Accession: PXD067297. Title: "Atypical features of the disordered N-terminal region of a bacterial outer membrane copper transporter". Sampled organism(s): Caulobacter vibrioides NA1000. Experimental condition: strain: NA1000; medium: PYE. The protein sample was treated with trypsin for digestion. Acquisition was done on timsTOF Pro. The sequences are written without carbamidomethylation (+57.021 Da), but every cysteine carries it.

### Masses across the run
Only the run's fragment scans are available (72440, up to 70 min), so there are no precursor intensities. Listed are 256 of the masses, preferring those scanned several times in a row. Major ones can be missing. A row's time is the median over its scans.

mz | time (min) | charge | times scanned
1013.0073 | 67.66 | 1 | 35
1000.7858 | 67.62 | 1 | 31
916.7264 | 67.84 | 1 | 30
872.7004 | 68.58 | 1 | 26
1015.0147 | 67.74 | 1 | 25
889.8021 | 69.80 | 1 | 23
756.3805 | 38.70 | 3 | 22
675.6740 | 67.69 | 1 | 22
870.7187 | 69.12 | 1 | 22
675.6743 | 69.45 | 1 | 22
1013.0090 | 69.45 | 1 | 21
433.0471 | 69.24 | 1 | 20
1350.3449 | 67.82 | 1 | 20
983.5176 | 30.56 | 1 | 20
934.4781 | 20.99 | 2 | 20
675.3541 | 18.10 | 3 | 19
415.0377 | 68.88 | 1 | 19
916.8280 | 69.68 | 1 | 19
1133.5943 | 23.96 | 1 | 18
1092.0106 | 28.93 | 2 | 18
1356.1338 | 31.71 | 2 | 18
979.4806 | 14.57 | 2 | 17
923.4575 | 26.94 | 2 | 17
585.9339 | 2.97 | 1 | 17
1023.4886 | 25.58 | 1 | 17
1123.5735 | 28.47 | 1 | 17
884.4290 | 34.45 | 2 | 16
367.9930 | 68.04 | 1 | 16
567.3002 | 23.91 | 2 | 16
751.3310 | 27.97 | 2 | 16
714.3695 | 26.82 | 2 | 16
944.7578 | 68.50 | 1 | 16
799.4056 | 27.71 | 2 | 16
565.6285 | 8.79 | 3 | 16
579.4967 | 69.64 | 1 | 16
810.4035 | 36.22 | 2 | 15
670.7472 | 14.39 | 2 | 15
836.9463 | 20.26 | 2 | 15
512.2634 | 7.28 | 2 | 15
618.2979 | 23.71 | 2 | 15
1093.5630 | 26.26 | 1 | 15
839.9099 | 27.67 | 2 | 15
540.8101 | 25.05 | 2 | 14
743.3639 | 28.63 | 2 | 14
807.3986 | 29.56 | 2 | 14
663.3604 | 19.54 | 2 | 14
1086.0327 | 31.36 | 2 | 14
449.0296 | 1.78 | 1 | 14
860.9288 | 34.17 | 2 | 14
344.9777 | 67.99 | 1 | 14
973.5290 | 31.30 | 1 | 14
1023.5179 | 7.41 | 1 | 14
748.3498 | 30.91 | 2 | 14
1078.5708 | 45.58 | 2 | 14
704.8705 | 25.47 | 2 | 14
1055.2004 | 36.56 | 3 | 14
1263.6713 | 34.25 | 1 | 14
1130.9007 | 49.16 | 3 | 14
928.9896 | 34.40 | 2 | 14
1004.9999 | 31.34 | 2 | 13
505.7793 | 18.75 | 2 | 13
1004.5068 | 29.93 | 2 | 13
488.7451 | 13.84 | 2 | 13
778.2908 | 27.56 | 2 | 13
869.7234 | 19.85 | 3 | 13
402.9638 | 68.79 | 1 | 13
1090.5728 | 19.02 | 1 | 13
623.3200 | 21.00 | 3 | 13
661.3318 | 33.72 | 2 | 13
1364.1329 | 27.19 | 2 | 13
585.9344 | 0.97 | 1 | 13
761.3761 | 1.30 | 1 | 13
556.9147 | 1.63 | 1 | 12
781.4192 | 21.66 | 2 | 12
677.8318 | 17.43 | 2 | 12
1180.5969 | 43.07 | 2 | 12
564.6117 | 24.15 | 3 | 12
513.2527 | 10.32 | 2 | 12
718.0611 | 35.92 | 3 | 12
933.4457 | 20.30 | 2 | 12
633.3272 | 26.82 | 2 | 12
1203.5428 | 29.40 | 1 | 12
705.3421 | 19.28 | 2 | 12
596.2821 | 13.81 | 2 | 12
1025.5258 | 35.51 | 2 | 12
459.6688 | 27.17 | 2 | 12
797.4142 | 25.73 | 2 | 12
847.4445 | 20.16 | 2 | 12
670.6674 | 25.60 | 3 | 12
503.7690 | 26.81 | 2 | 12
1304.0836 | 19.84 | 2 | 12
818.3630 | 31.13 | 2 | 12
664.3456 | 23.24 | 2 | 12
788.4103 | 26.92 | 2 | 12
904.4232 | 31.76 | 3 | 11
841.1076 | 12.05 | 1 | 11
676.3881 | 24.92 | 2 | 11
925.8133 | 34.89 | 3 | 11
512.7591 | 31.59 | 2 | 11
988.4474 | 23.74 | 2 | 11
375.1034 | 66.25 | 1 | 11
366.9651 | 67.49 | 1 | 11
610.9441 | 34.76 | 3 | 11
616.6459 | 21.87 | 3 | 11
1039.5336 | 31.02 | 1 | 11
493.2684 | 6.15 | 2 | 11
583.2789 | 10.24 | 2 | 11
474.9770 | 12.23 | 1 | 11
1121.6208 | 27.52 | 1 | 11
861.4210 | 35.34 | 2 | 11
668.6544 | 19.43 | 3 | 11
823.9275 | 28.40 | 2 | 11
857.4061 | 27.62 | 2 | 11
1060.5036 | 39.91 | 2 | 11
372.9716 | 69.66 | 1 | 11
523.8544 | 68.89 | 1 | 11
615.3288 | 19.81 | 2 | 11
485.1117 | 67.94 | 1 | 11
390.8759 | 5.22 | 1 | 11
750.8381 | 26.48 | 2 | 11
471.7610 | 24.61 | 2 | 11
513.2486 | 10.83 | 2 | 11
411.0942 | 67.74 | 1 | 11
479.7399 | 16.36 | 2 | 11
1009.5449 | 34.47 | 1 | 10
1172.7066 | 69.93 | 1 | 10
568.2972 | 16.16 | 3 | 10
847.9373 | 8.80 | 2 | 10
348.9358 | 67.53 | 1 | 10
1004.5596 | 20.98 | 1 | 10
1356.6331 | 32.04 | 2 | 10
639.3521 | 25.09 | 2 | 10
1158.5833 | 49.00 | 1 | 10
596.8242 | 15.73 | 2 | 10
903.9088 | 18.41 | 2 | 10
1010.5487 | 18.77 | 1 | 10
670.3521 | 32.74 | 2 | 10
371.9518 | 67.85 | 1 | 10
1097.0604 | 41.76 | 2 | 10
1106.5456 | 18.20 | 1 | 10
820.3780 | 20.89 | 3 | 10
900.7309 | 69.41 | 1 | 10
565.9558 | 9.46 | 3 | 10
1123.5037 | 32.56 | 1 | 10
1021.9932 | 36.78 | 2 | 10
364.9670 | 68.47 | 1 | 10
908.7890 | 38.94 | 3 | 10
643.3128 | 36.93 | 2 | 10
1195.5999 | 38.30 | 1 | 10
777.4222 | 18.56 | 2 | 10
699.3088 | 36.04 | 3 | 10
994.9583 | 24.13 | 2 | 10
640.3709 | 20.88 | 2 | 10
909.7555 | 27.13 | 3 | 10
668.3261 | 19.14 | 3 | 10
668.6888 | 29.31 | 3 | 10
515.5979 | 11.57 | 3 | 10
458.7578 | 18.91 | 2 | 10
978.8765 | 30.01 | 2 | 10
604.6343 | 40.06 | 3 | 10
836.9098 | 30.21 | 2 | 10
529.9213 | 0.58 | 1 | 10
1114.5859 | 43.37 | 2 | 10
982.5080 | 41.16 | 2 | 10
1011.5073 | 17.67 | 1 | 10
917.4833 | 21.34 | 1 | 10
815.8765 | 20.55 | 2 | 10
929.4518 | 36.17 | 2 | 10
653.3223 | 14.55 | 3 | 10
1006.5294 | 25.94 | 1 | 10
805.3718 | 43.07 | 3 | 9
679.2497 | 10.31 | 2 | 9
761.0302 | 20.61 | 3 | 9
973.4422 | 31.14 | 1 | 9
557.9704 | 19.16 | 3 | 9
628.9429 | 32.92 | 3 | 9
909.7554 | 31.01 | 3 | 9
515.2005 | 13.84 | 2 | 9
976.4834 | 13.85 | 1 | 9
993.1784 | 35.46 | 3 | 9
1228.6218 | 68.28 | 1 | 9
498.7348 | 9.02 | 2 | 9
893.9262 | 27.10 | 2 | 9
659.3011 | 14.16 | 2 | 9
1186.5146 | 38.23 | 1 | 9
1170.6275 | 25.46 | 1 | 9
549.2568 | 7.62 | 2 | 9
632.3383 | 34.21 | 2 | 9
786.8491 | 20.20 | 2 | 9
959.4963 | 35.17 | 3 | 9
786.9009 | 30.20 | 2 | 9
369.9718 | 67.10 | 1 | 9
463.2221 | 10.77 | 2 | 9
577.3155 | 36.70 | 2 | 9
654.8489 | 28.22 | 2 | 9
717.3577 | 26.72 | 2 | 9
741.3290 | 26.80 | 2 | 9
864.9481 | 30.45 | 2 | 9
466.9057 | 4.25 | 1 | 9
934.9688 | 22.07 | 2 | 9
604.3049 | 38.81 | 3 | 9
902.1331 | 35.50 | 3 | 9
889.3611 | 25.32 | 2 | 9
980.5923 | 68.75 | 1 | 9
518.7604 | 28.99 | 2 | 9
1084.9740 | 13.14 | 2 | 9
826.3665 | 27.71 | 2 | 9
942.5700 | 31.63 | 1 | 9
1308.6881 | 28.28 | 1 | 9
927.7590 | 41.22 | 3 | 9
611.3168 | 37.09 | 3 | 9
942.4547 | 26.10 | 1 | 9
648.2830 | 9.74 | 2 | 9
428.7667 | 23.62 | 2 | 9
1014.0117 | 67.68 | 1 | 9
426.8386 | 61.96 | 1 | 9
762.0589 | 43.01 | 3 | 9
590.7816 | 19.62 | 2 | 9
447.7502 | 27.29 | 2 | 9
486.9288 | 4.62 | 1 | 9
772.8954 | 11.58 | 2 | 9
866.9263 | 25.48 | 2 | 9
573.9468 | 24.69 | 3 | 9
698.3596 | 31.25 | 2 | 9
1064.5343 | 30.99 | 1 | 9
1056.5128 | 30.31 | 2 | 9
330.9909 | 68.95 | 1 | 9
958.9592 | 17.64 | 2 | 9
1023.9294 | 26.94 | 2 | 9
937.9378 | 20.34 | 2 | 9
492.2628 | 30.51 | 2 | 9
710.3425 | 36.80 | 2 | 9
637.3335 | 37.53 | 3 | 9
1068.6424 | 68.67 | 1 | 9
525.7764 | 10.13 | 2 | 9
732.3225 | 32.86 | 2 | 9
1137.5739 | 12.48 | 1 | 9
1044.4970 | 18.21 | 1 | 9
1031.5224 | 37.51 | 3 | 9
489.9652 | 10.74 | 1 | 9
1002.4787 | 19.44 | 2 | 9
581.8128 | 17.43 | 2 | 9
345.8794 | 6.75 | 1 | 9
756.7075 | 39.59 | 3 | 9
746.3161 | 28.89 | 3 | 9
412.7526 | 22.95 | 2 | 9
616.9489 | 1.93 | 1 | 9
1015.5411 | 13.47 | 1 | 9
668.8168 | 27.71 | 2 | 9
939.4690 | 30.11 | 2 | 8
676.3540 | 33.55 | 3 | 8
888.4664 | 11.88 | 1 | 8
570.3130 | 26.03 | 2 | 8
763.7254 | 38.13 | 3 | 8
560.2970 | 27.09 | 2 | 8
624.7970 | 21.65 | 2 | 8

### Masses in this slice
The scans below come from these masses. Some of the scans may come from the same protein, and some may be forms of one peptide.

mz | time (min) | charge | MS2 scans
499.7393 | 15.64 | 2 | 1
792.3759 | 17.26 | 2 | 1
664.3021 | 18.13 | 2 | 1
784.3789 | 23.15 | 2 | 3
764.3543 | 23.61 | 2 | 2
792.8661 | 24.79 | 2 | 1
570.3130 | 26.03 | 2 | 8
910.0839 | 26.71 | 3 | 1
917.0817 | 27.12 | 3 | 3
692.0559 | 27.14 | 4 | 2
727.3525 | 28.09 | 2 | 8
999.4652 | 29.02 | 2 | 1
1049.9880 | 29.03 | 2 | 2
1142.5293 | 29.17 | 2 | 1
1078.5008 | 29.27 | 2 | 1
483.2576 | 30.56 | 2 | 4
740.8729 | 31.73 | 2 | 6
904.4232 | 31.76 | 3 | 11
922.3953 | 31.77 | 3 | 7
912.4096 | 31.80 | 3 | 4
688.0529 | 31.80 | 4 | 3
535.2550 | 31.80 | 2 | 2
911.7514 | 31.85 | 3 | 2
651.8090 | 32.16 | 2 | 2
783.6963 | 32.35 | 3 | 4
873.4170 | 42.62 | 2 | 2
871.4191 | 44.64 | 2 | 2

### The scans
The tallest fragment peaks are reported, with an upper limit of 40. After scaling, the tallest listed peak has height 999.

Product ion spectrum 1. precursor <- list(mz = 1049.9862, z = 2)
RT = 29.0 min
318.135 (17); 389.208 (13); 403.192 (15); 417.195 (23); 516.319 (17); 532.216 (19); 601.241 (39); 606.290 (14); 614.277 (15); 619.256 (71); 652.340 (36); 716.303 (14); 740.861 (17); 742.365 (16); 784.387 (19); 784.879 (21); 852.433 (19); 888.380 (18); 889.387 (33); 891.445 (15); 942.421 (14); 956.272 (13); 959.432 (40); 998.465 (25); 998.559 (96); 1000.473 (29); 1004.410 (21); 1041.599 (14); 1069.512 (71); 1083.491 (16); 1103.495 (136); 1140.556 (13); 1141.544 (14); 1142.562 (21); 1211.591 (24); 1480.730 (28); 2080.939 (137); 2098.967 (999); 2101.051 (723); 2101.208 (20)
Best match: TTDVDSPTAAAAGGTMNYVTR, probability 99%
Source protein: TonB-dependent receptor (CCNA_00210, A0A0H3C4Q2)
Annotation:
652.340 y5
998.465 y9
1069.512 y10
1140.556 y11
1211.591 y12
606.290 y12 2+
1480.730 y15
740.861 y15 2+
784.387 y16 2+
891.445 y18 2+
318.135 b3
417.195 b4
532.216 b5
619.256 b6
716.303 b7
888.380 b9
959.432 b10
601.241 b6-H2O
1083.491 b12-H2O
2098.967 p

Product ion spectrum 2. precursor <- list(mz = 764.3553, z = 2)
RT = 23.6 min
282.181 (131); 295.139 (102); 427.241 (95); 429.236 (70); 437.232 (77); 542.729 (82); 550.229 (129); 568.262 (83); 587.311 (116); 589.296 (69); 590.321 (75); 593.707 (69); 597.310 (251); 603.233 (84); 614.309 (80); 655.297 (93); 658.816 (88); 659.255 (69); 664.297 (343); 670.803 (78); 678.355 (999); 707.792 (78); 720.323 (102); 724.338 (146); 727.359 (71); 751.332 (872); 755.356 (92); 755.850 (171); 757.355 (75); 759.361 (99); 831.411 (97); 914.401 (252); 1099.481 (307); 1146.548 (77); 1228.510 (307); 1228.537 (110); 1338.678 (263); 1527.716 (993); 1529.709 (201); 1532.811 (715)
Best match: VTVEGQYGEENFR, probability 90%
Source protein: TonB-dependent receptor (CCNA_00210, A0A0H3C4Q2)
Annotation:
751.332 y6
914.401 y7
1099.481 y9
1228.510 y10
664.297 y11 2+
429.236 b4
614.309 b6
655.297 y11-H2O 2+
282.181 b3-H2O
759.361 b7-H2O
755.356 p-H2O 2+
755.850 p-NH3 2+

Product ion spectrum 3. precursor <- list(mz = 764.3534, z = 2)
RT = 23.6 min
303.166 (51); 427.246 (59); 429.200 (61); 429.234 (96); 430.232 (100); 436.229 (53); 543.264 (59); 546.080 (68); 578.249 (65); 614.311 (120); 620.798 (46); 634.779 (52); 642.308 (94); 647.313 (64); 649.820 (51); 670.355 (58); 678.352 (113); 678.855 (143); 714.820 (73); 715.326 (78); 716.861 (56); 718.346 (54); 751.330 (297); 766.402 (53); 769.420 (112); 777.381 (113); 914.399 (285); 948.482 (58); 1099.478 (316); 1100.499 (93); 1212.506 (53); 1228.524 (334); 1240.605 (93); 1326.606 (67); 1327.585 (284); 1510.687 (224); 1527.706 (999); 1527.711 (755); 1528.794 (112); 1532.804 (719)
The same precursor as scan 2 and at about the same time. Shared peaks include scan 2's b4, b6, y6, y7, y9 and y10.
Best match: VTVEGQYGEENFR, probability 99%
Source protein: TonB-dependent receptor (CCNA_00210, A0A0H3C4Q2)
Annotation:
436.229 y3
751.330 y6
914.399 y7
1099.478 y9
1228.524 y10
1327.585 y11
714.820 y12 2+
429.234 b4
614.311 b6
777.381 b7
1527.706 p
715.326 y12 2+ iso1

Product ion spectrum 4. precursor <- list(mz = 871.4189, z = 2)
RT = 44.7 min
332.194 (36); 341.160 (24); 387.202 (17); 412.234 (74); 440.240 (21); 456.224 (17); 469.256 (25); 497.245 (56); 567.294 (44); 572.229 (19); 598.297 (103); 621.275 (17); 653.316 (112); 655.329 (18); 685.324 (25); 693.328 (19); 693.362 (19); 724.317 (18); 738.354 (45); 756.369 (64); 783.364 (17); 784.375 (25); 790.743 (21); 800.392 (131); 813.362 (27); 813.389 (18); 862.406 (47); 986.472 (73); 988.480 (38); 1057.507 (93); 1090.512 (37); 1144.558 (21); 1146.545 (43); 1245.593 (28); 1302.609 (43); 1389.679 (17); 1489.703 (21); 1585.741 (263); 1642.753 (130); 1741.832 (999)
Best match: VGPWGTSAWFSYANAK, probability 99%
Source protein: TonB-dependent receptor (CCNA_00210, A0A0H3C4Q2)
Annotation:
332.194 y3
653.316 y6
800.392 y7
986.472 y8
1057.507 y9
1144.558 y10
1245.593 y11
1302.609 y12
1585.741 y14
1642.753 y15
497.245 b5
598.297 b6
685.324 b7
756.369 b8
783.364 y7-NH3
784.375 y14-H2O 2+
813.362 y15-NH3 2+
738.354 b8-H2O
469.256 a5
862.406 p-H2O 2+
1741.832 p
341.160 GPW internal

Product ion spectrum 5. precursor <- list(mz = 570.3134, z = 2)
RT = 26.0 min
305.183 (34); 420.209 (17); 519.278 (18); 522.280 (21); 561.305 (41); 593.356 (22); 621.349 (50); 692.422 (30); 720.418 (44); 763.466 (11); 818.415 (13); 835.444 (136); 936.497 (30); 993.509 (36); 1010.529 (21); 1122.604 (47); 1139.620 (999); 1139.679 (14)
Best match: RFFAVVDTGK, probability 99%
Source protein: TonB-dependent receptor (CCNA_00210, A0A0H3C4Q2)
Annotation:
305.183 y3
420.209 y4
519.278 y5
522.280 b4
621.349 b5
720.418 b6
835.444 b7
936.497 b8
993.509 b9
818.415 b7-NH3
593.356 a5
692.422 a6
561.305 p-H2O 2+
1139.620 p

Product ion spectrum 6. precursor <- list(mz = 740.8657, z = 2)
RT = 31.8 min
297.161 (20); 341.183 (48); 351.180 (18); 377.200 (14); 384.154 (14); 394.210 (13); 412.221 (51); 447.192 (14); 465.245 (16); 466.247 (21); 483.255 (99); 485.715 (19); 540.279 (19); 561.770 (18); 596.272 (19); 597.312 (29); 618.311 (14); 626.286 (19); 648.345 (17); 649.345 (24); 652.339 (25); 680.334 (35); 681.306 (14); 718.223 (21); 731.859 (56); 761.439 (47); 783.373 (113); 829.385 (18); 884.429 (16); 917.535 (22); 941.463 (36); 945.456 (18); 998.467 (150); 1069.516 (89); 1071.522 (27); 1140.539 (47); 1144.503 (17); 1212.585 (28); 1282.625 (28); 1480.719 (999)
Compared with scan 1, this peptide measures about 618.24 Da lighter. Shared peaks include scan 1's y5, y9, y10 and y11. Moved by the same mass: that scan's b10 to 341.183 (b4 here).
Best match: PTAAAAGGTMNYVTR, probability 99%
Source protein: TonB-dependent receptor (CCNA_00210, A0A0H3C4Q2)
Annotation:
652.339 y5
783.373 y6
884.429 y7
941.463 y8
998.467 y9
1069.516 y10
1140.539 y11
1282.625 y13
341.183 b4
412.221 b5
483.255 b6
540.279 b7
829.385 b10
561.770 y11-H2O 2+
394.210 b5-H2O
465.245 b6-H2O
680.334 b9-H2O
731.859 p-H2O 2+
1480.719 p

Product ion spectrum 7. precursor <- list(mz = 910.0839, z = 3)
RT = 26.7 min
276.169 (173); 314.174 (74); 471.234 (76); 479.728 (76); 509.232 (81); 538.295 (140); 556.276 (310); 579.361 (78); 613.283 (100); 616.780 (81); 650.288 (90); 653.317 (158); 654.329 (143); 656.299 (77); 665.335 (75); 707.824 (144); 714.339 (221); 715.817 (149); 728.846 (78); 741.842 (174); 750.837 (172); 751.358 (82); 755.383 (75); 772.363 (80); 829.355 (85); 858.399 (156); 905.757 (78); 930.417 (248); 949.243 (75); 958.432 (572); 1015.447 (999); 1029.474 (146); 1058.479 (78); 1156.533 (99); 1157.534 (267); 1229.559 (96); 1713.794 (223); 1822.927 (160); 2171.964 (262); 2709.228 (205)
Best match: VDVNQGTTDVDSPTAAAAGGTM[+15.9949]N[+0.9840]YVTR, probability 90%
Source protein: TonB-dependent receptor (CCNA_00210, A0A0H3C4Q2)
Annotation:
276.169 y2
538.295 y4
653.317 y5
958.432 y8
479.728 y8 2+
1015.447 y9
1157.534 y11
1058.479 y21 2+
314.174 b3
556.276 b5
613.283 b6
714.339 b7
930.417 b9
1029.474 b10
1713.794 b18

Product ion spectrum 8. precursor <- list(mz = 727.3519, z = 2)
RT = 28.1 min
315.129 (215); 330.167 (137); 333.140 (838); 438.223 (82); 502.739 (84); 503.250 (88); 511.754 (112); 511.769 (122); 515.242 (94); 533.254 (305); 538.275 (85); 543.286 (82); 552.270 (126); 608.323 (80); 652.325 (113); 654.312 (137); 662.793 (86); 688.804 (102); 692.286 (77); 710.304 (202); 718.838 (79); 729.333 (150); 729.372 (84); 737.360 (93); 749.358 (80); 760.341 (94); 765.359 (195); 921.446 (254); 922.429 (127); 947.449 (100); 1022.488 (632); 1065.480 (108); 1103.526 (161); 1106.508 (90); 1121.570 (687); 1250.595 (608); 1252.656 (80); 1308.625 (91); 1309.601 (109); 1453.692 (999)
Best match: KPYNDFGVTVEGQ, probability 99%
Source protein: TonB-dependent receptor (CCNA_00210, A0A0H3C4Q2)
Annotation:
333.140 y3
533.254 y5
1065.480 y10
765.359 b6
921.446 b8
1022.488 b9
511.754 b9 2+
1121.570 b10
1250.595 b11
654.312 b12 2+
315.129 y3-H2O
515.242 y5-H2O
502.739 b9-H2O 2+
552.270 b10-H2O 2+
737.360 a6
718.838 p-NH3 2+
1453.692 p
330.167 TVE internal

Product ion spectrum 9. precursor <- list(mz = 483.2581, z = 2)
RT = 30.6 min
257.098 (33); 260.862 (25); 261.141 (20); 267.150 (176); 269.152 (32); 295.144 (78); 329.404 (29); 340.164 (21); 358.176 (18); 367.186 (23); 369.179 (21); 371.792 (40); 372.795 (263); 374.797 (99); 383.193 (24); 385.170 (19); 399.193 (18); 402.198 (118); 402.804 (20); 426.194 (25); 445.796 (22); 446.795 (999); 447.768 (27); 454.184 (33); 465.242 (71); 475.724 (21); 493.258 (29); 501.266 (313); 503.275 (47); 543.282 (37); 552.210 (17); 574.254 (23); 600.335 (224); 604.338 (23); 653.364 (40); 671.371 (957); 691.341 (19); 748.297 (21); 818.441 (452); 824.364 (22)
Best match: FFAVVDT[-18.0106]GK, probability 45% / FFAVVD[-18.0106]TGK, probability 45%
Same sequence; the site is what is uncertain.
Source protein: TonB-dependent receptor (CCNA_00210, A0A0H3C4Q2)
Annotation (best match):
402.198 y4
501.266 y5
600.335 y6
671.371 y7
818.441 y8
295.144 b2
385.170 y4-NH3
653.364 y7-H2O
267.150 a2

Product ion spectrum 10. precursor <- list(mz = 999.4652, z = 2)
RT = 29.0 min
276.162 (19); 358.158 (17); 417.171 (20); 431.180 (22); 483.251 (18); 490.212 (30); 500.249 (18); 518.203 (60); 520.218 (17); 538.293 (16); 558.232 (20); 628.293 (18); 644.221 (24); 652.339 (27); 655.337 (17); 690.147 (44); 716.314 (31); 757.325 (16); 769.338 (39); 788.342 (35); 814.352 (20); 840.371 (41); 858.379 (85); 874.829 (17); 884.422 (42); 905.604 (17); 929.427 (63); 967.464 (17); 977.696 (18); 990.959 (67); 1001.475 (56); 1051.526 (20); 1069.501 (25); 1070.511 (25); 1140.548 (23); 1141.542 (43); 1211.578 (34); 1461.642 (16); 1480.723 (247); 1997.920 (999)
Against scan 1, the neutral mass is about 101.04 Da lighter. Shared peaks include that scan's y5, y10, y11, y12 and y15. Shifted by that mass: scan 1's b5 to 431.180 (b4 here), b6 to 518.203 (b5 here), b10 to 858.379 (b9 here).
Best match: TDVDSPTAAAAGGTMNYVTR, probability 99%
Source protein: TonB-dependent receptor (CCNA_00210, A0A0H3C4Q2)
Annotation:
276.162 y2
538.293 y4
652.339 y5
884.422 y7
1069.501 y10
1140.548 y11
1211.578 y12
1480.723 y15
431.180 b4
518.203 b5
716.314 b7
858.379 b9
929.427 b10
769.338 b8-H2O
840.371 b9-H2O
490.212 a5
990.959 p-NH3 2+
1997.920 p
483.251 PTAAAA internal
1070.511 y10 iso1

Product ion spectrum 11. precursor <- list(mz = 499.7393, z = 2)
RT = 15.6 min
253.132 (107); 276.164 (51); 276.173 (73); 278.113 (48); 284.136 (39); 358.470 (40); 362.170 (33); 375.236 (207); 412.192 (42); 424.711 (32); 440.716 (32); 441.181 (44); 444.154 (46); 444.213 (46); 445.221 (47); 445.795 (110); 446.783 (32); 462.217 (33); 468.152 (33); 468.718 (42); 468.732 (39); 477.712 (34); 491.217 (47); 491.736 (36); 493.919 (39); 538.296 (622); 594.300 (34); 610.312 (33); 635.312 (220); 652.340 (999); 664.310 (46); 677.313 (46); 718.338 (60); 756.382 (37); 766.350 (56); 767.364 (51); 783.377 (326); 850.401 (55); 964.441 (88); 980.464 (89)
Against scan 10, this peptide measures about 999.45 Da lighter. Shared peaks include that scan's y2, y4 and y5.
Best match: GGTMNYVTR, probability 99%
Source protein: TonB-dependent receptor (CCNA_00210, A0A0H3C4Q2)
Annotation:
276.164 y2
375.236 y3
538.296 y4
652.340 y5
783.377 y6
635.312 y5-NH3
766.350 y6-NH3
462.217 y8-H2O 2+
444.154 b5-NH3
278.113 NY internal

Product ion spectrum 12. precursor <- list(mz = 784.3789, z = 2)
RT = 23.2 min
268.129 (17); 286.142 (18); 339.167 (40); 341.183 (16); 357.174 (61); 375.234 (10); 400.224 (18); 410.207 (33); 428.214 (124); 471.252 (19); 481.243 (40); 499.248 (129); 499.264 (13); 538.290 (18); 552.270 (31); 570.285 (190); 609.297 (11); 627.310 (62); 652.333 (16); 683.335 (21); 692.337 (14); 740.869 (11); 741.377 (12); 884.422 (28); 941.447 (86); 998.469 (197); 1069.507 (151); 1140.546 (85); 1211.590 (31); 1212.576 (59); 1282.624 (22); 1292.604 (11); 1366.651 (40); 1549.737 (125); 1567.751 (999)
Relative to scan 6, this peptide measures about 87.03 Da heavier. Shared peaks include scan 6's y5, y7, y8, y9, y10, y11 and y13. Shifted by that mass: scan 6's b4 to 428.214 (b5 here), b5 to 499.248 (b6 here), b6 to 570.285 (b7 here), b7 to 627.310 (b8 here).
Best match: SPTAAAAGGTMNYVTR, probability 99%
Source protein: TonB-dependent receptor (CCNA_00210, A0A0H3C4Q2)
Annotation:
375.234 y3
538.290 y4
652.333 y5
884.422 y7
941.447 y8
998.469 y9
1069.507 y10
1140.546 y11
1211.590 y12
1282.624 y13
692.337 y14 2+
740.869 y15 2+
286.142 b3
357.174 b4
428.214 b5
499.248 b6
570.285 b7
627.310 b8
1292.604 b14
1366.651 y14-NH3
683.335 y14-H2O 2+
268.129 b3-H2O
339.167 b4-H2O
410.207 b5-H2O
481.243 b6-H2O
552.270 b7-H2O
609.297 b8-H2O
471.252 a6
1567.751 p
341.183 PTAA internal
741.377 y15 2+ iso1

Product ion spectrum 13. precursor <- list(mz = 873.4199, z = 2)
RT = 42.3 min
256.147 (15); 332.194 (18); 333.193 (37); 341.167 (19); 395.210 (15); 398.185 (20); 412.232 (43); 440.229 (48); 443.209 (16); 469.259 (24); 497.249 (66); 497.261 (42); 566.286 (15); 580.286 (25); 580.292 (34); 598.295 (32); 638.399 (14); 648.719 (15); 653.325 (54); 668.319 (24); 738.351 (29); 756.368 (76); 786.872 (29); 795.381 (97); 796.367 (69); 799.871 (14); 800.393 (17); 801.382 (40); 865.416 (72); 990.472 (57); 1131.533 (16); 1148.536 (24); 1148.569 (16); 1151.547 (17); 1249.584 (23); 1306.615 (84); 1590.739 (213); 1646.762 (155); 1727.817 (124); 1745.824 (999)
Against scan 4, the neutral mass is about 4.00 Da heavier. The peaks in common include that scan's b5, b6, b8, y3, y6 and y7. Moved by the same mass: scan 4's y8 to 990.472, y10 to 1148.536, y11 to 1249.584, y12 to 1306.615, y15 to 1646.762.
Best match: VGPWGTSAW[+3.9949]FSYANAK, probability 90%
Source protein: TonB-dependent receptor (CCNA_00210, A0A0H3C4Q2)
Annotation:
332.194 y3
566.286 y5
653.325 y6
800.393 y7
990.472 y8
1148.536 y10
1249.584 y11
1306.615 y12
795.381 y14 2+
1646.762 y15
440.229 b4
497.249 b5
598.295 b6
756.368 b8
786.872 y14-NH3 2+
580.286 b6-H2O
738.351 b8-H2O
412.232 a4
469.259 a5
1745.824 p
398.185 GPWG internal

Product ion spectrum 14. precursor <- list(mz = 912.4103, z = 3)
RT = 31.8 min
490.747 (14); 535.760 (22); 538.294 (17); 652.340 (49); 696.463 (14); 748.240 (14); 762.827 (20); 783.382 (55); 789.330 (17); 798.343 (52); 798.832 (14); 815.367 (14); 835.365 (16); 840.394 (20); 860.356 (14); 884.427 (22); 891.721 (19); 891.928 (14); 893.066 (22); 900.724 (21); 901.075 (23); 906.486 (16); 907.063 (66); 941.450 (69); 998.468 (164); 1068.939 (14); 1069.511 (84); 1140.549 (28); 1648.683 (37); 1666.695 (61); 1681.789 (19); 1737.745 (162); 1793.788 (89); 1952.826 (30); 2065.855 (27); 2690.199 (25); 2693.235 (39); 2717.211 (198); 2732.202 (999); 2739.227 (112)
Best match: VDVNQGTTDVDSPTAAAAGGTMNYVTR + an aluminium ion in place of three protons (+23.958 Da) (site open), probability 40% / anything else, probability 60%
Source protein: TonB-dependent receptor (CCNA_00210, A0A0H3C4Q2), if the peptide is right
Annotation:
538.294 y4
652.340 y5
783.382 y6
884.427 y7
941.450 y8
998.468 y9
1069.511 y10
1140.549 y11
1666.695 b17
1737.745 b18
1952.826 b21
1648.683 b17-H2O
2065.855 b22-H2O

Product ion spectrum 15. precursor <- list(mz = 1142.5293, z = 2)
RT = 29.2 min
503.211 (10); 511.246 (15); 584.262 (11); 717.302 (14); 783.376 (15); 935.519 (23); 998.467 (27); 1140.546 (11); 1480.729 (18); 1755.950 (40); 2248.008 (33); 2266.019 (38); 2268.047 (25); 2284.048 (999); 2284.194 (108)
Against scan 1, the neutral mass is about 185.09 Da heavier. Recurring here: scan 1's y9, y11 and y15. Shifted by that mass: scan 1's b3 to 503.211 (b5 here), b5 to 717.302 (b7 here).
Best match: QGTTDVDSPTAAAAGGTMNYVTR, probability 90%
Source protein: TonB-dependent receptor (CCNA_00210, A0A0H3C4Q2)
Annotation:
783.376 y6
998.467 y9
1140.546 y11
1480.729 y15
503.211 b5
717.302 b7
584.262 b6-H2O
2284.048 p

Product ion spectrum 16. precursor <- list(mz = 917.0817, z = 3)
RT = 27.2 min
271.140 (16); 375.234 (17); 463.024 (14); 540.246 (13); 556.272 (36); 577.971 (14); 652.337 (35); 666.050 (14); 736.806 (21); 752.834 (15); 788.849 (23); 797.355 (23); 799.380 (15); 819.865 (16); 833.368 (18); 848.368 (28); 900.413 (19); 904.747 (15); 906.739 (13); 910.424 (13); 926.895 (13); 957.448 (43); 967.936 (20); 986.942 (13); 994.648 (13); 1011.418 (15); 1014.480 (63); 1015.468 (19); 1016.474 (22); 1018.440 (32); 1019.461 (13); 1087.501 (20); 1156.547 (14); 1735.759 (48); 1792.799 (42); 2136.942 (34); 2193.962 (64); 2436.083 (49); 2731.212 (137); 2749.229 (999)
Best match: VDVNQGTTDVDSPTAAAAGGTM[+15.9949]NYVTR and a sodium ion in place of a proton (+21.982 Da), position not fixed by the fragments, probability 90%
Source protein: TonB-dependent receptor (CCNA_00210, A0A0H3C4Q2)
Annotation:
375.234 y3
652.337 y5
799.380 y6
900.413 y7
957.448 y8
1014.480 y9
1156.547 y11
910.424 y18 2+
967.936 y19 2+
1018.440 y20 2+
2136.942 y21
2193.962 y22
2436.083 y24
556.272 b5
1735.759 b18
1792.799 b19
2749.229 p
271.140 AAAG internal

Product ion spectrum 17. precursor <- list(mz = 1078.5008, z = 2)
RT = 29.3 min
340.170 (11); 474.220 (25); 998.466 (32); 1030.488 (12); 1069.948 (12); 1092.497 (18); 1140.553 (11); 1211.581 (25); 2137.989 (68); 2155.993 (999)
Relative to scan 1, this peptide measures about 57.03 Da heavier. Shared peaks include that scan's y9, y11 and y12. Moved by the same mass: scan 1's b4 to 474.220 (b5 here).
Best match: GTTDVDSPTAAAAGGTMNYVTR, probability 60% / anything else, probability 40%
Source protein: TonB-dependent receptor (CCNA_00210, A0A0H3C4Q2), if the peptide is right
Annotation:
998.466 y9
1140.553 y11
1211.581 y12
474.220 b5
2155.993 p

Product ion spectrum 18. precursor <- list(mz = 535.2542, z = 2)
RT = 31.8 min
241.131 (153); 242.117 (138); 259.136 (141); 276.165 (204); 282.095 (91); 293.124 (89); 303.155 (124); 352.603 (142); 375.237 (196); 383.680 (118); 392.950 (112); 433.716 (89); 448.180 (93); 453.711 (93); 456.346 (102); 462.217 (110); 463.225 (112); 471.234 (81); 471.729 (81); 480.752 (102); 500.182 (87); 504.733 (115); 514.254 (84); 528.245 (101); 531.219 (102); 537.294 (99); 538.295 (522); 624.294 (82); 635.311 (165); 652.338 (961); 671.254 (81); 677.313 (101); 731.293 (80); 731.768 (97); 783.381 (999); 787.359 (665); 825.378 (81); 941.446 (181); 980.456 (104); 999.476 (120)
Compared with scan 11, the neutral mass is about 71.03 Da heavier. Shared peaks include scan 11's y2, y3, y4, y5 and y6.
Best match: AGGTMNYVTR, probability 99%
Source protein: TonB-dependent receptor (CCNA_00210, A0A0H3C4Q2)
Annotation:
276.165 y2
375.237 y3
538.295 y4
652.338 y5
783.381 y6
941.446 y8
259.136 y2-NH3
635.311 y5-NH3
383.680 y6-NH3 2+
433.716 y7-H2O 2+
462.217 y8-H2O 2+
980.456 y9-H2O

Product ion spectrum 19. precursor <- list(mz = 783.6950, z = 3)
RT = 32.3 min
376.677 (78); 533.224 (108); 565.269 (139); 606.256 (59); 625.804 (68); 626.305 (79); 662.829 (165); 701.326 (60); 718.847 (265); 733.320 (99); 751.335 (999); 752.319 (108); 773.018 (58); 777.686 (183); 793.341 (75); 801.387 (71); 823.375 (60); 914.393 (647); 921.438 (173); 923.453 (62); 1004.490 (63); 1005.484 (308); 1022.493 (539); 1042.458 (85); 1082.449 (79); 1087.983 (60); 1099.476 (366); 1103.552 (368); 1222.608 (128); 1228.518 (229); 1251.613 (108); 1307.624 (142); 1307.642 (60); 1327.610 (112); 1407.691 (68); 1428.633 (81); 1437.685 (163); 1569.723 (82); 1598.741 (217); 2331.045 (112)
Relative to scan 2, this peptide measures about 821.37 Da heavier. The peaks in common include that scan's y6, y7, y9 and y10.
Best match: KPYNDFGVTVEGQYGEENFR, probability 90%
Source protein: TonB-dependent receptor (CCNA_00210, A0A0H3C4Q2)
Annotation:
565.269 y4
751.335 y6
914.393 y7
1042.458 y8
1099.476 y9
1228.518 y10
1428.633 y12
921.438 b8
1022.493 b9
625.804 b11 2+
1307.624 b12
1598.741 b14
1087.983 b19 2+
733.320 y6-H2O
1082.449 y9-NH3
606.256 y10-NH3 2+
1004.490 b9-H2O
1103.552 b10-H2O
777.686 p-H2O 3+
626.305 b11 2+ iso1

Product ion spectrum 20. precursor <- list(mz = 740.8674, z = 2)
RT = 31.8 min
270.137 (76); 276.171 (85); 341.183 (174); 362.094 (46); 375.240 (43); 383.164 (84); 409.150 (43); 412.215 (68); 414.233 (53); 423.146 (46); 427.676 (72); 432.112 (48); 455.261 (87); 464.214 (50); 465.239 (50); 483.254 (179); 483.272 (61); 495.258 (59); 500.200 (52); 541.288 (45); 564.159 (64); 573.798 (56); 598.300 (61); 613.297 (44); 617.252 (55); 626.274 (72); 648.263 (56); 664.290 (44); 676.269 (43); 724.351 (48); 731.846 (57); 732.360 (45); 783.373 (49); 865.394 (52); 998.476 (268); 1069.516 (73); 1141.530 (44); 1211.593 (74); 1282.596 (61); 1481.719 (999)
Same precursor as scan 6 and at about the same time. Recurring here: that scan's b4, b5, b6, y6, y9 and y10.
Best match: PTAAAAGGTMNYVTR, probability 99%
Source protein: TonB-dependent receptor (CCNA_00210, A0A0H3C4Q2)
Annotation:
276.171 y2
375.240 y3
783.373 y6
998.476 y9
1069.516 y10
1211.593 y12
1282.596 y13
341.183 b4
412.215 b5
483.254 b6
465.239 b6-H2O
455.261 a6
731.846 p-H2O 2+
732.360 p-NH3 2+

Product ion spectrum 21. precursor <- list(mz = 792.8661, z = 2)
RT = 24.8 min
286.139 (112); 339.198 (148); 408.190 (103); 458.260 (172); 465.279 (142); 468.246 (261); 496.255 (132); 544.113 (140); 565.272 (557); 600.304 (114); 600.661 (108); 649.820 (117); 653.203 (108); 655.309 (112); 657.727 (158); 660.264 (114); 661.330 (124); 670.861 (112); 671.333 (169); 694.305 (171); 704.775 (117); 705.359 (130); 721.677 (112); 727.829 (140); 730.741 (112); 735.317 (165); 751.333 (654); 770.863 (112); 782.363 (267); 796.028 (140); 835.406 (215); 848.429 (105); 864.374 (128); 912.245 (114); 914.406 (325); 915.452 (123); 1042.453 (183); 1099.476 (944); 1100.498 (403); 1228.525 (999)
Relative to scan 2, the neutral mass is about 57.02 Da heavier. Recurring here: that scan's y6, y7, y9 and y10. Shifted by that mass: that scan's b6 to 671.333 (b7 here).
Best match: GVTVEGQYGEENFR, probability 99%
Source protein: TonB-dependent receptor (CCNA_00210, A0A0H3C4Q2)
Annotation:
565.272 y4
694.305 y5
751.333 y6
914.406 y7
1042.453 y8
1099.476 y9
1228.525 y10
671.333 b7
339.198 b4-H2O
468.246 b5-H2O
286.139 VEG internal

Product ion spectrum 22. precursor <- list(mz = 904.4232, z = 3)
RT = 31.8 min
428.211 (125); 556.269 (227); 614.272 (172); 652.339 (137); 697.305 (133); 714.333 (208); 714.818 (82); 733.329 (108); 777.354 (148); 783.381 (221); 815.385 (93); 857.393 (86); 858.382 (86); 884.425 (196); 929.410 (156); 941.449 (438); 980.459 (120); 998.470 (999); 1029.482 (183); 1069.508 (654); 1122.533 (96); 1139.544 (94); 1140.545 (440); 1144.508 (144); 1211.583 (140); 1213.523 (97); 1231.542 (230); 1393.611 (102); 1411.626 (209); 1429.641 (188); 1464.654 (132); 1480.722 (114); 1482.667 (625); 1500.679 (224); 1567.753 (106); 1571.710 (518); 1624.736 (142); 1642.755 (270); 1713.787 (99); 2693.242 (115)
Compared with scan 15, this peptide measures about 427.20 Da heavier. Shared peaks include scan 15's y6, y9, y11 and y15. Moved by the same mass: that scan's b7 to 1144.508 (b11 here).
Best match: VDVNQGTTDVDSPTAAAAGGTMNYVTR, probability 99%
Source protein: TonB-dependent receptor (CCNA_00210, A0A0H3C4Q2)
Annotation:
652.339 y5
783.381 y6
884.425 y7
941.449 y8
998.470 y9
1069.508 y10
1140.545 y11
1211.583 y12
1480.722 y15
1567.753 y16
428.211 b4
556.269 b5
714.333 b7
815.385 b8
1029.482 b10
1144.508 b11
1231.542 b12
1429.641 b14
1500.679 b15
1571.710 b16
1642.755 b17
1713.787 b18
980.459 y9-H2O
1122.533 y11-H2O
1213.523 b12-H2O
1411.626 b14-H2O
1482.667 b15-H2O
1624.736 b17-H2O

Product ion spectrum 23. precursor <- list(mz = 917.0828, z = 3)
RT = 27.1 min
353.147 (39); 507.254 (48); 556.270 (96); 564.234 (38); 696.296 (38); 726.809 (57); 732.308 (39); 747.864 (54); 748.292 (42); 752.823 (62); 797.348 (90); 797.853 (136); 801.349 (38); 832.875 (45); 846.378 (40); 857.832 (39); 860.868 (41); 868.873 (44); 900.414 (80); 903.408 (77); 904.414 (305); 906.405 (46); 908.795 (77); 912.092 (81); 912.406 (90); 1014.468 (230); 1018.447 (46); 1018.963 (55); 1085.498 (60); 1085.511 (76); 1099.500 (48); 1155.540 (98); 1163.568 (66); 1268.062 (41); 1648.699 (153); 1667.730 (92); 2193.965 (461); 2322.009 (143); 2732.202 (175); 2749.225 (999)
Best match: VDVNQGTTDVDSPTAAAAGGTM[+15.9949]NYVTR with a sodium ion in place of a proton (+21.982 Da) (unlocalised), probability 40% / anything else, probability 60%
Source protein: TonB-dependent receptor (CCNA_00210, A0A0H3C4Q2), if the peptide is right
Annotation:
900.414 y7
1014.468 y9
1085.498 y10
860.868 y17 2+
1018.447 y20 2+
2193.965 y22
2322.009 y23
1268.062 y25 2+
556.270 b5
1163.568 y12-CH4SO
912.406 b9-H2O
2749.225 p

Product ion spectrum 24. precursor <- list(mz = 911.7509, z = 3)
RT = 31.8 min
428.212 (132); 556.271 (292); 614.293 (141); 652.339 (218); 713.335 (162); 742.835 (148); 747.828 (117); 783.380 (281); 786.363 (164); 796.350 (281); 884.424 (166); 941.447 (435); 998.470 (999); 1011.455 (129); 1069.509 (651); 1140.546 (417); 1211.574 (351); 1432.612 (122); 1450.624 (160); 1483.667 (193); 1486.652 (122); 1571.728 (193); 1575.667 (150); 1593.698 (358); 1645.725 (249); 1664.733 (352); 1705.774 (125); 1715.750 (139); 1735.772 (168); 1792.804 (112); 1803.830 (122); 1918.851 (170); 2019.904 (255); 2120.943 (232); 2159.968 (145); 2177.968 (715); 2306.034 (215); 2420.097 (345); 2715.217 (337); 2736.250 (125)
Compared with scan 16, this peptide measures about 15.99 Da lighter. The peaks in common include scan 16's b5, b18, b19 and y5. Moved by the same mass: scan 16's y6 to 783.380, y7 to 884.424, y8 to 941.447, y9 to 998.470, y11 to 1140.546.
Best match: VDVNQGTTDVDSPTAAAAGGTMNYVTR plus a sodium ion in place of a proton (+21.982 Da), site not determined, probability 90%
Source protein: TonB-dependent receptor (CCNA_00210, A0A0H3C4Q2)
Annotation:
652.339 y5
783.380 y6
884.424 y7
941.447 y8
998.470 y9
1069.509 y10
1140.546 y11
1211.574 y12
1803.830 y18
1918.851 y19
2019.904 y20
2120.943 y21
2177.968 y22
2306.034 y23
428.212 b4
556.271 b5
1593.698 b16
1664.733 b17
1735.772 b18
1792.804 b19
2159.968 y22-H2O

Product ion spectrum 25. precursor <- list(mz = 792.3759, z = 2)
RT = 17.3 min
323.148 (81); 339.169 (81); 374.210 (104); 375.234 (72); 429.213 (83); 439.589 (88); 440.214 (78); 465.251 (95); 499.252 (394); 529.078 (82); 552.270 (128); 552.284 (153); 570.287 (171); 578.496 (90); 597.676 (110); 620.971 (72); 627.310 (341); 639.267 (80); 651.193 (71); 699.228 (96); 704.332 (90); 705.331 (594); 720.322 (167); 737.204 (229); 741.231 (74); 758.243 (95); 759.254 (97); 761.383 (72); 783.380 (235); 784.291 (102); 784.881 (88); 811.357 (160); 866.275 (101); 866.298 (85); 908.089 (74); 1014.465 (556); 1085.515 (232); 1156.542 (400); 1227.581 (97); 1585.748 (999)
Against scan 12, the neutral mass is about 15.99 Da heavier. Recurring here: scan 12's b6, b7, b8 and y3. Moved by the same mass: scan 12's y9 to 1014.465, y10 to 1085.515, y11 to 1156.542, y12 to 1227.581.
Best match: SPTAAAAGGTM[+15.9949]NYVTR, probability 90%
Source protein: TonB-dependent receptor (CCNA_00210, A0A0H3C4Q2)
Annotation:
375.234 y3
1014.465 y9
1085.515 y10
1156.542 y11
1227.581 y12
499.252 b6
570.287 b7
627.310 b8
339.169 b4-H2O
552.284 b7-H2O
783.380 p-H2O 2+

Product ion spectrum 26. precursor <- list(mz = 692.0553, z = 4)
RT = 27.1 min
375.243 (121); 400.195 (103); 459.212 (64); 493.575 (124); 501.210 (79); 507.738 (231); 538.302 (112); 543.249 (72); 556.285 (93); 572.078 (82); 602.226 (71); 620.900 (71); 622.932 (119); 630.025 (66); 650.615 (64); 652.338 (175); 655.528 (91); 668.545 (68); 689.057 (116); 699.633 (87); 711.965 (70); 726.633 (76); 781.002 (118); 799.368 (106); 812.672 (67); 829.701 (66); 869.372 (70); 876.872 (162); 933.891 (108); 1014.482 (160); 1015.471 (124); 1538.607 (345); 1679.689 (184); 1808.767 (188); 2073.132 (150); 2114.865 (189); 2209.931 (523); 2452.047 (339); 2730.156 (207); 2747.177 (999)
Best match: VDVNQGTTDVDSPTAAAAGGTM[+15.9949]NYVTR + a calcium ion in place of two protons (+37.947 Da) (site open), probability 40% / anything else, probability 60%
Source protein: TonB-dependent receptor (CCNA_00210, A0A0H3C4Q2), if the peptide is right
Annotation:
538.302 y4
652.338 y5
799.368 y6
400.195 y6 2+
1014.482 y9
507.738 y9 2+
543.249 y10 2+
2209.931 y22
2452.047 y24
1538.607 b15
1808.767 b19

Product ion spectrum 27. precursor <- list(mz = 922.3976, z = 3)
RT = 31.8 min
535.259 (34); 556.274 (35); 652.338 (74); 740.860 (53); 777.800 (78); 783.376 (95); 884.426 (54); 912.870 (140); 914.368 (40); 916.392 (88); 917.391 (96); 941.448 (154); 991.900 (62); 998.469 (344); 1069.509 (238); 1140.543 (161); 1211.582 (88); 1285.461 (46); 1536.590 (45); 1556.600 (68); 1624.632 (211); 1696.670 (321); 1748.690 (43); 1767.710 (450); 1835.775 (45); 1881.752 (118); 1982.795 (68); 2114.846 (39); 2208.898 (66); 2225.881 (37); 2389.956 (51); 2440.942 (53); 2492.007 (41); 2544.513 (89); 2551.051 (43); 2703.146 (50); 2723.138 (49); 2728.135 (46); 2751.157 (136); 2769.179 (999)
Best match: VDVNQGTTDVDSP[+15.9949]TAAAAGGTMNYVTR + a calcium ion in place of two protons (+37.947 Da) (site open), probability 30% / anything else, probability 70%
Source protein: TonB-dependent receptor (CCNA_00210, A0A0H3C4Q2), if the peptide is right
Annotation:
652.338 y5
783.376 y6
884.426 y7
941.448 y8
998.469 y9
1069.509 y10
535.259 y10 2+
1140.543 y11
1211.582 y12
1835.775 y18
556.274 b5
1696.670 b17
1767.710 b18
1881.752 b20
1982.795 b21
1536.590 b15-H2O
916.392 p-H2O 3+

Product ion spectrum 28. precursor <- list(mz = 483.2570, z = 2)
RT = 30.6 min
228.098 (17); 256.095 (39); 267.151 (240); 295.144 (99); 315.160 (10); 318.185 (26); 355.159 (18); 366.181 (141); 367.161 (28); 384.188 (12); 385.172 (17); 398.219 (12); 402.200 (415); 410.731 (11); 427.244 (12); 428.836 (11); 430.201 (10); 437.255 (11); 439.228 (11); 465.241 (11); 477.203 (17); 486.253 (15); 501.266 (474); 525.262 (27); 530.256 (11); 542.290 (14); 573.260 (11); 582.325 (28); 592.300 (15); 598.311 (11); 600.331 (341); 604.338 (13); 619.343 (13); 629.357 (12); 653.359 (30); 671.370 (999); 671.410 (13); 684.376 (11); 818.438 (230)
Best match: FFAVVDT[-18.0106]GK, probability 45% / FFAVVD[-18.0106]TGK, probability 45%
Same sequence; the site is what is uncertain.
Source protein: TonB-dependent receptor (CCNA_00210, A0A0H3C4Q2)
Annotation (best match):
402.200 y4
501.266 y5
600.331 y6
671.370 y7
818.438 y8
295.144 b2
366.181 b3
384.188 y4-H2O
385.172 y4-NH3
582.325 y6-H2O
653.359 y7-H2O
267.151 a2
256.095 DT[-18.0106]G internal
355.159 VDT[-18.0106]G internal

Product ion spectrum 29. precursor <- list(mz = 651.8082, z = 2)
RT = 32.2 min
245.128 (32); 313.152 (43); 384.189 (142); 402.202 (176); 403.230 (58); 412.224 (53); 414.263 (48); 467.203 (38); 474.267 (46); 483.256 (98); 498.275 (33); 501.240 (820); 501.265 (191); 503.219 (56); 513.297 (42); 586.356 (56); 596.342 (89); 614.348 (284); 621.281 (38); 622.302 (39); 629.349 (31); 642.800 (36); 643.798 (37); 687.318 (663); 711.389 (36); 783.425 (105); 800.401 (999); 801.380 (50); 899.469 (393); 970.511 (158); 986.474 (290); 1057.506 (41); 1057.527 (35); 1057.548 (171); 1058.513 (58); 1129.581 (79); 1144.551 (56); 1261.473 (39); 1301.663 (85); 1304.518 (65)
Against scan 4, this peptide measures about 439.22 Da lighter. Shared peaks include that scan's y7, y8, y9 and y10.
Best match: GTSAWFSYANAK, probability 85% / anything else, probability 15%
Source protein: TonB-dependent receptor (CCNA_00210, A0A0H3C4Q2)
Annotation:
403.230 y4
800.401 y7
986.474 y8
1057.506 y9
1144.551 y10
503.219 b5
642.800 p-H2O 2+

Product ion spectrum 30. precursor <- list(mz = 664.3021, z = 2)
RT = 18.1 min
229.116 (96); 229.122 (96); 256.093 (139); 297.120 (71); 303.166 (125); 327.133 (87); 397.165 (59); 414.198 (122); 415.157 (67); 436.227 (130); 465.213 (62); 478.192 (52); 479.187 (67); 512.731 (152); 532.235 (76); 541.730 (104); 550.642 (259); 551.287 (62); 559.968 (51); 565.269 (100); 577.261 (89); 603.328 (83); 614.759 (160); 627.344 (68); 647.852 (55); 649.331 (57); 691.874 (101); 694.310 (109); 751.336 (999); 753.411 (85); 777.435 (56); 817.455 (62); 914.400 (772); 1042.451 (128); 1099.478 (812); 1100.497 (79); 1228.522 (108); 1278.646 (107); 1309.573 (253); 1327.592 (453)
Relative to scan 3, this peptide measures about 200.10 Da lighter. Recurring here: scan 3's y3, y6, y7, y9 and y10. Moved by the same mass, divided by the ion's charge: scan 3's b6 to 414.198 (b4 here), y12 2+ to 614.759 (y10 2+ here).
Best match: VEGQYGEENFR, probability 99%
Source protein: TonB-dependent receptor (CCNA_00210, A0A0H3C4Q2)
Annotation:
436.227 y3
565.269 y4
694.310 y5
751.336 y6
914.400 y7
1042.451 y8
1099.478 y9
1228.522 y10
614.759 y10 2+
229.116 b2
414.198 b4
577.261 b5
512.731 y8-H2O 2+
541.730 y9-NH3 2+
397.165 b4-NH3
1327.592 p
478.192 EGQY internal

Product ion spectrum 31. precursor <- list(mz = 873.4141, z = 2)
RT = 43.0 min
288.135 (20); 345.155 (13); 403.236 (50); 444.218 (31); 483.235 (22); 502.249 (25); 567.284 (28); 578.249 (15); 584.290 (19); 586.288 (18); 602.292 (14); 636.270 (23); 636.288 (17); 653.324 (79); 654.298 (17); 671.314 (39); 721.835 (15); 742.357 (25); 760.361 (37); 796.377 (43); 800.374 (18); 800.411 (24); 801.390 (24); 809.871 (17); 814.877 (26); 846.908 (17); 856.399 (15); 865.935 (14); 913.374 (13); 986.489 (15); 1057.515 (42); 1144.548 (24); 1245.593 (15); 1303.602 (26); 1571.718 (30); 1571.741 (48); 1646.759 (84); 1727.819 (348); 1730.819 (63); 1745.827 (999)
Relative to scan 4, this peptide measures about 3.99 Da heavier. Recurring here: scan 4's y6, y8, y9, y10 and y11. Moved by the same mass: that scan's b6 to 602.292, b8 to 760.361, y15 to 1646.759.
Best match: VGPW[+3.9949]GTSAWFSYANAK, probability 85% / anything else, probability 15%
Source protein: TonB-dependent receptor (CCNA_00210, A0A0H3C4Q2)
Annotation:
403.236 y4
653.324 y6
986.489 y8
1057.515 y9
1144.548 y10
1245.593 y11
1646.759 y15
444.218 b4
602.292 b6
760.361 b8
636.288 y6-NH3
1571.718 y14-H2O
814.877 y15-H2O 2+
483.235 b5-H2O
584.290 b6-H2O
671.314 b7-H2O
742.357 b8-H2O
1745.827 p
345.155 GPW[+3.9949] internal

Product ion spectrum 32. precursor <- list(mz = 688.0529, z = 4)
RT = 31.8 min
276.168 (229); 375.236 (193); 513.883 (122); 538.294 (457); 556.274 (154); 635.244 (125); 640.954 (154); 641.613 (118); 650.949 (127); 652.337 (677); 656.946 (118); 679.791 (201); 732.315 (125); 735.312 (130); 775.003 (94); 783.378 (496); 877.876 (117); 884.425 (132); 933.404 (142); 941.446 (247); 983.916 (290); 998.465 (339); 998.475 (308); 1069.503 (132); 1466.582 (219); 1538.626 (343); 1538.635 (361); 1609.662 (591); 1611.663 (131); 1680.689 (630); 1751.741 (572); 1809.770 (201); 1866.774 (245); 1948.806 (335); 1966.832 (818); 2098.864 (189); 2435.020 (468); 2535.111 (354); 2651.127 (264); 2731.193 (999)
Against scan 22, this peptide measures about 37.93 Da heavier. The peaks in common include scan 22's b5, y5, y6, y7, y8, y9 and y10. Shifted by that mass: that scan's b15 to 1538.626, b16 to 1609.662, b17 to 1680.689, b18 to 1751.741.
Best match: VDVNQGTTDVDSPTAAAAGGTMNYVTR plus a calcium ion in place of two protons (+37.947 Da), site not determined, probability 90%
Source protein: TonB-dependent receptor (CCNA_00210, A0A0H3C4Q2)
Annotation:
276.168 y2
375.236 y3
538.294 y4
652.337 y5
783.378 y6
884.425 y7
941.446 y8
998.475 y9
1069.503 y10
2535.111 y25
556.274 b5
1538.626 b15
1609.662 b16
1680.689 b17
1751.741 b18
1966.832 b21
1948.806 b21-H2O

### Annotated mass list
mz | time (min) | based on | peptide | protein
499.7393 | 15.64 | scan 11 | GGTMNYVTR | TonB-dependent receptor (A0A0H3C4Q2)
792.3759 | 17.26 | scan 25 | SPTAAAAGGTM[+15.9949]NYVTR | TonB-dependent receptor (A0A0H3C4Q2)
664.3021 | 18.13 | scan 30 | VEGQYGEENFR | TonB-dependent receptor (A0A0H3C4Q2)
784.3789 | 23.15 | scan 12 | SPTAAAAGGTMNYVTR | TonB-dependent receptor (A0A0H3C4Q2)
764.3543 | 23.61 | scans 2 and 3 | VTVEGQYGEENFR | TonB-dependent receptor (A0A0H3C4Q2)
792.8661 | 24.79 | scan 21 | GVTVEGQYGEENFR | TonB-dependent receptor (A0A0H3C4Q2)
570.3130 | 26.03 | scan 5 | RFFAVVDTGK | TonB-dependent receptor (A0A0H3C4Q2)
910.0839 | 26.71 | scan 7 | VDVNQGTTDVDSPTAAAAGGTM[+15.9949]N[+0.9840]YVTR | TonB-dependent receptor (A0A0H3C4Q2)
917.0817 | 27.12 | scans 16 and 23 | VDVNQGTTDVDSPTAAAAGGTM[+15.9949]NYVTR, carrying a sodium ion in place of a proton (+21.982 Da) at an undetermined site | TonB-dependent receptor (A0A0H3C4Q2)
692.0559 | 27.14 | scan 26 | VDVNQGTTDVDSPTAAAAGGTM[+15.9949]NYVTR with a calcium ion in place of two protons (+37.947 Da); the site is not settled (only a guess) | TonB-dependent receptor (A0A0H3C4Q2), if the peptide is right
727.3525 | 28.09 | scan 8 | KPYNDFGVTVEGQ | TonB-dependent receptor (A0A0H3C4Q2)
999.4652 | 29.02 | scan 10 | TDVDSPTAAAAGGTMNYVTR | TonB-dependent receptor (A0A0H3C4Q2)
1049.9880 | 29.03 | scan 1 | TTDVDSPTAAAAGGTMNYVTR | TonB-dependent receptor (A0A0H3C4Q2)
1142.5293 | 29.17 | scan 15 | QGTTDVDSPTAAAAGGTMNYVTR | TonB-dependent receptor (A0A0H3C4Q2)
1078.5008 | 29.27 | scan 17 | GTTDVDSPTAAAAGGTMNYVTR (uncertain) | TonB-dependent receptor (A0A0H3C4Q2), if the peptide is right
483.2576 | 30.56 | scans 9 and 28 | FFAVVDT[-18.0106]GK (site uncertain) | TonB-dependent receptor (A0A0H3C4Q2)
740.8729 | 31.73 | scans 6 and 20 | PTAAAAGGTMNYVTR | TonB-dependent receptor (A0A0H3C4Q2)
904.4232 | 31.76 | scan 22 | VDVNQGTTDVDSPTAAAAGGTMNYVTR | TonB-dependent receptor (A0A0H3C4Q2)
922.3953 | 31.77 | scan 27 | VDVNQGTTDVDSP[+15.9949]TAAAAGGTMNYVTR and a calcium ion in place of two protons (+37.947 Da), position not fixed by the fragments (only a guess) | TonB-dependent receptor (A0A0H3C4Q2), if the peptide is right
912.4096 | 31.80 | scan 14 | VDVNQGTTDVDSPTAAAAGGTMNYVTR + an aluminium ion in place of three protons (+23.958 Da) (site open) (only a guess) | TonB-dependent receptor (A0A0H3C4Q2), if the peptide is right
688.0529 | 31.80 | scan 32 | VDVNQGTTDVDSPTAAAAGGTMNYVTR plus a calcium ion in place of two protons (+37.947 Da), site not determined | TonB-dependent receptor (A0A0H3C4Q2)
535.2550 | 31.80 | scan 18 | AGGTMNYVTR | TonB-dependent receptor (A0A0H3C4Q2)
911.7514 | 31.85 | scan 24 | VDVNQGTTDVDSPTAAAAGGTMNYVTR + a sodium ion in place of a proton (+21.982 Da) (site open) | TonB-dependent receptor (A0A0H3C4Q2)
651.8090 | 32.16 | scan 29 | GTSAWFSYANAK | TonB-dependent receptor (A0A0H3C4Q2)
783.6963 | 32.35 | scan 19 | KPYNDFGVTVEGQYGEENFR | TonB-dependent receptor (A0A0H3C4Q2)
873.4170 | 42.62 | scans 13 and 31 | VGPWGTSAW[+3.9949]FSYANAK | TonB-dependent receptor (A0A0H3C4Q2)
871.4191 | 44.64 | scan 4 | VGPWGTSAWFSYANAK | TonB-dependent receptor (A0A0H3C4Q2)

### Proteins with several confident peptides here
- Scans 1, 2, 3, 4, 5, 6, 7, 8, 9, 10, 11, 12, 13, 15, 16, 18, 19, 20, 21, 22, 24, 25, 28, 29, 30, 31 and 32: 17 peptides of TonB-dependent receptor (CCNA_00210, A0A0H3C4Q2). These scans cover residues 142-214 of its 803 residues. Scans 14, 17, 23, 26 and 27 may belong here too.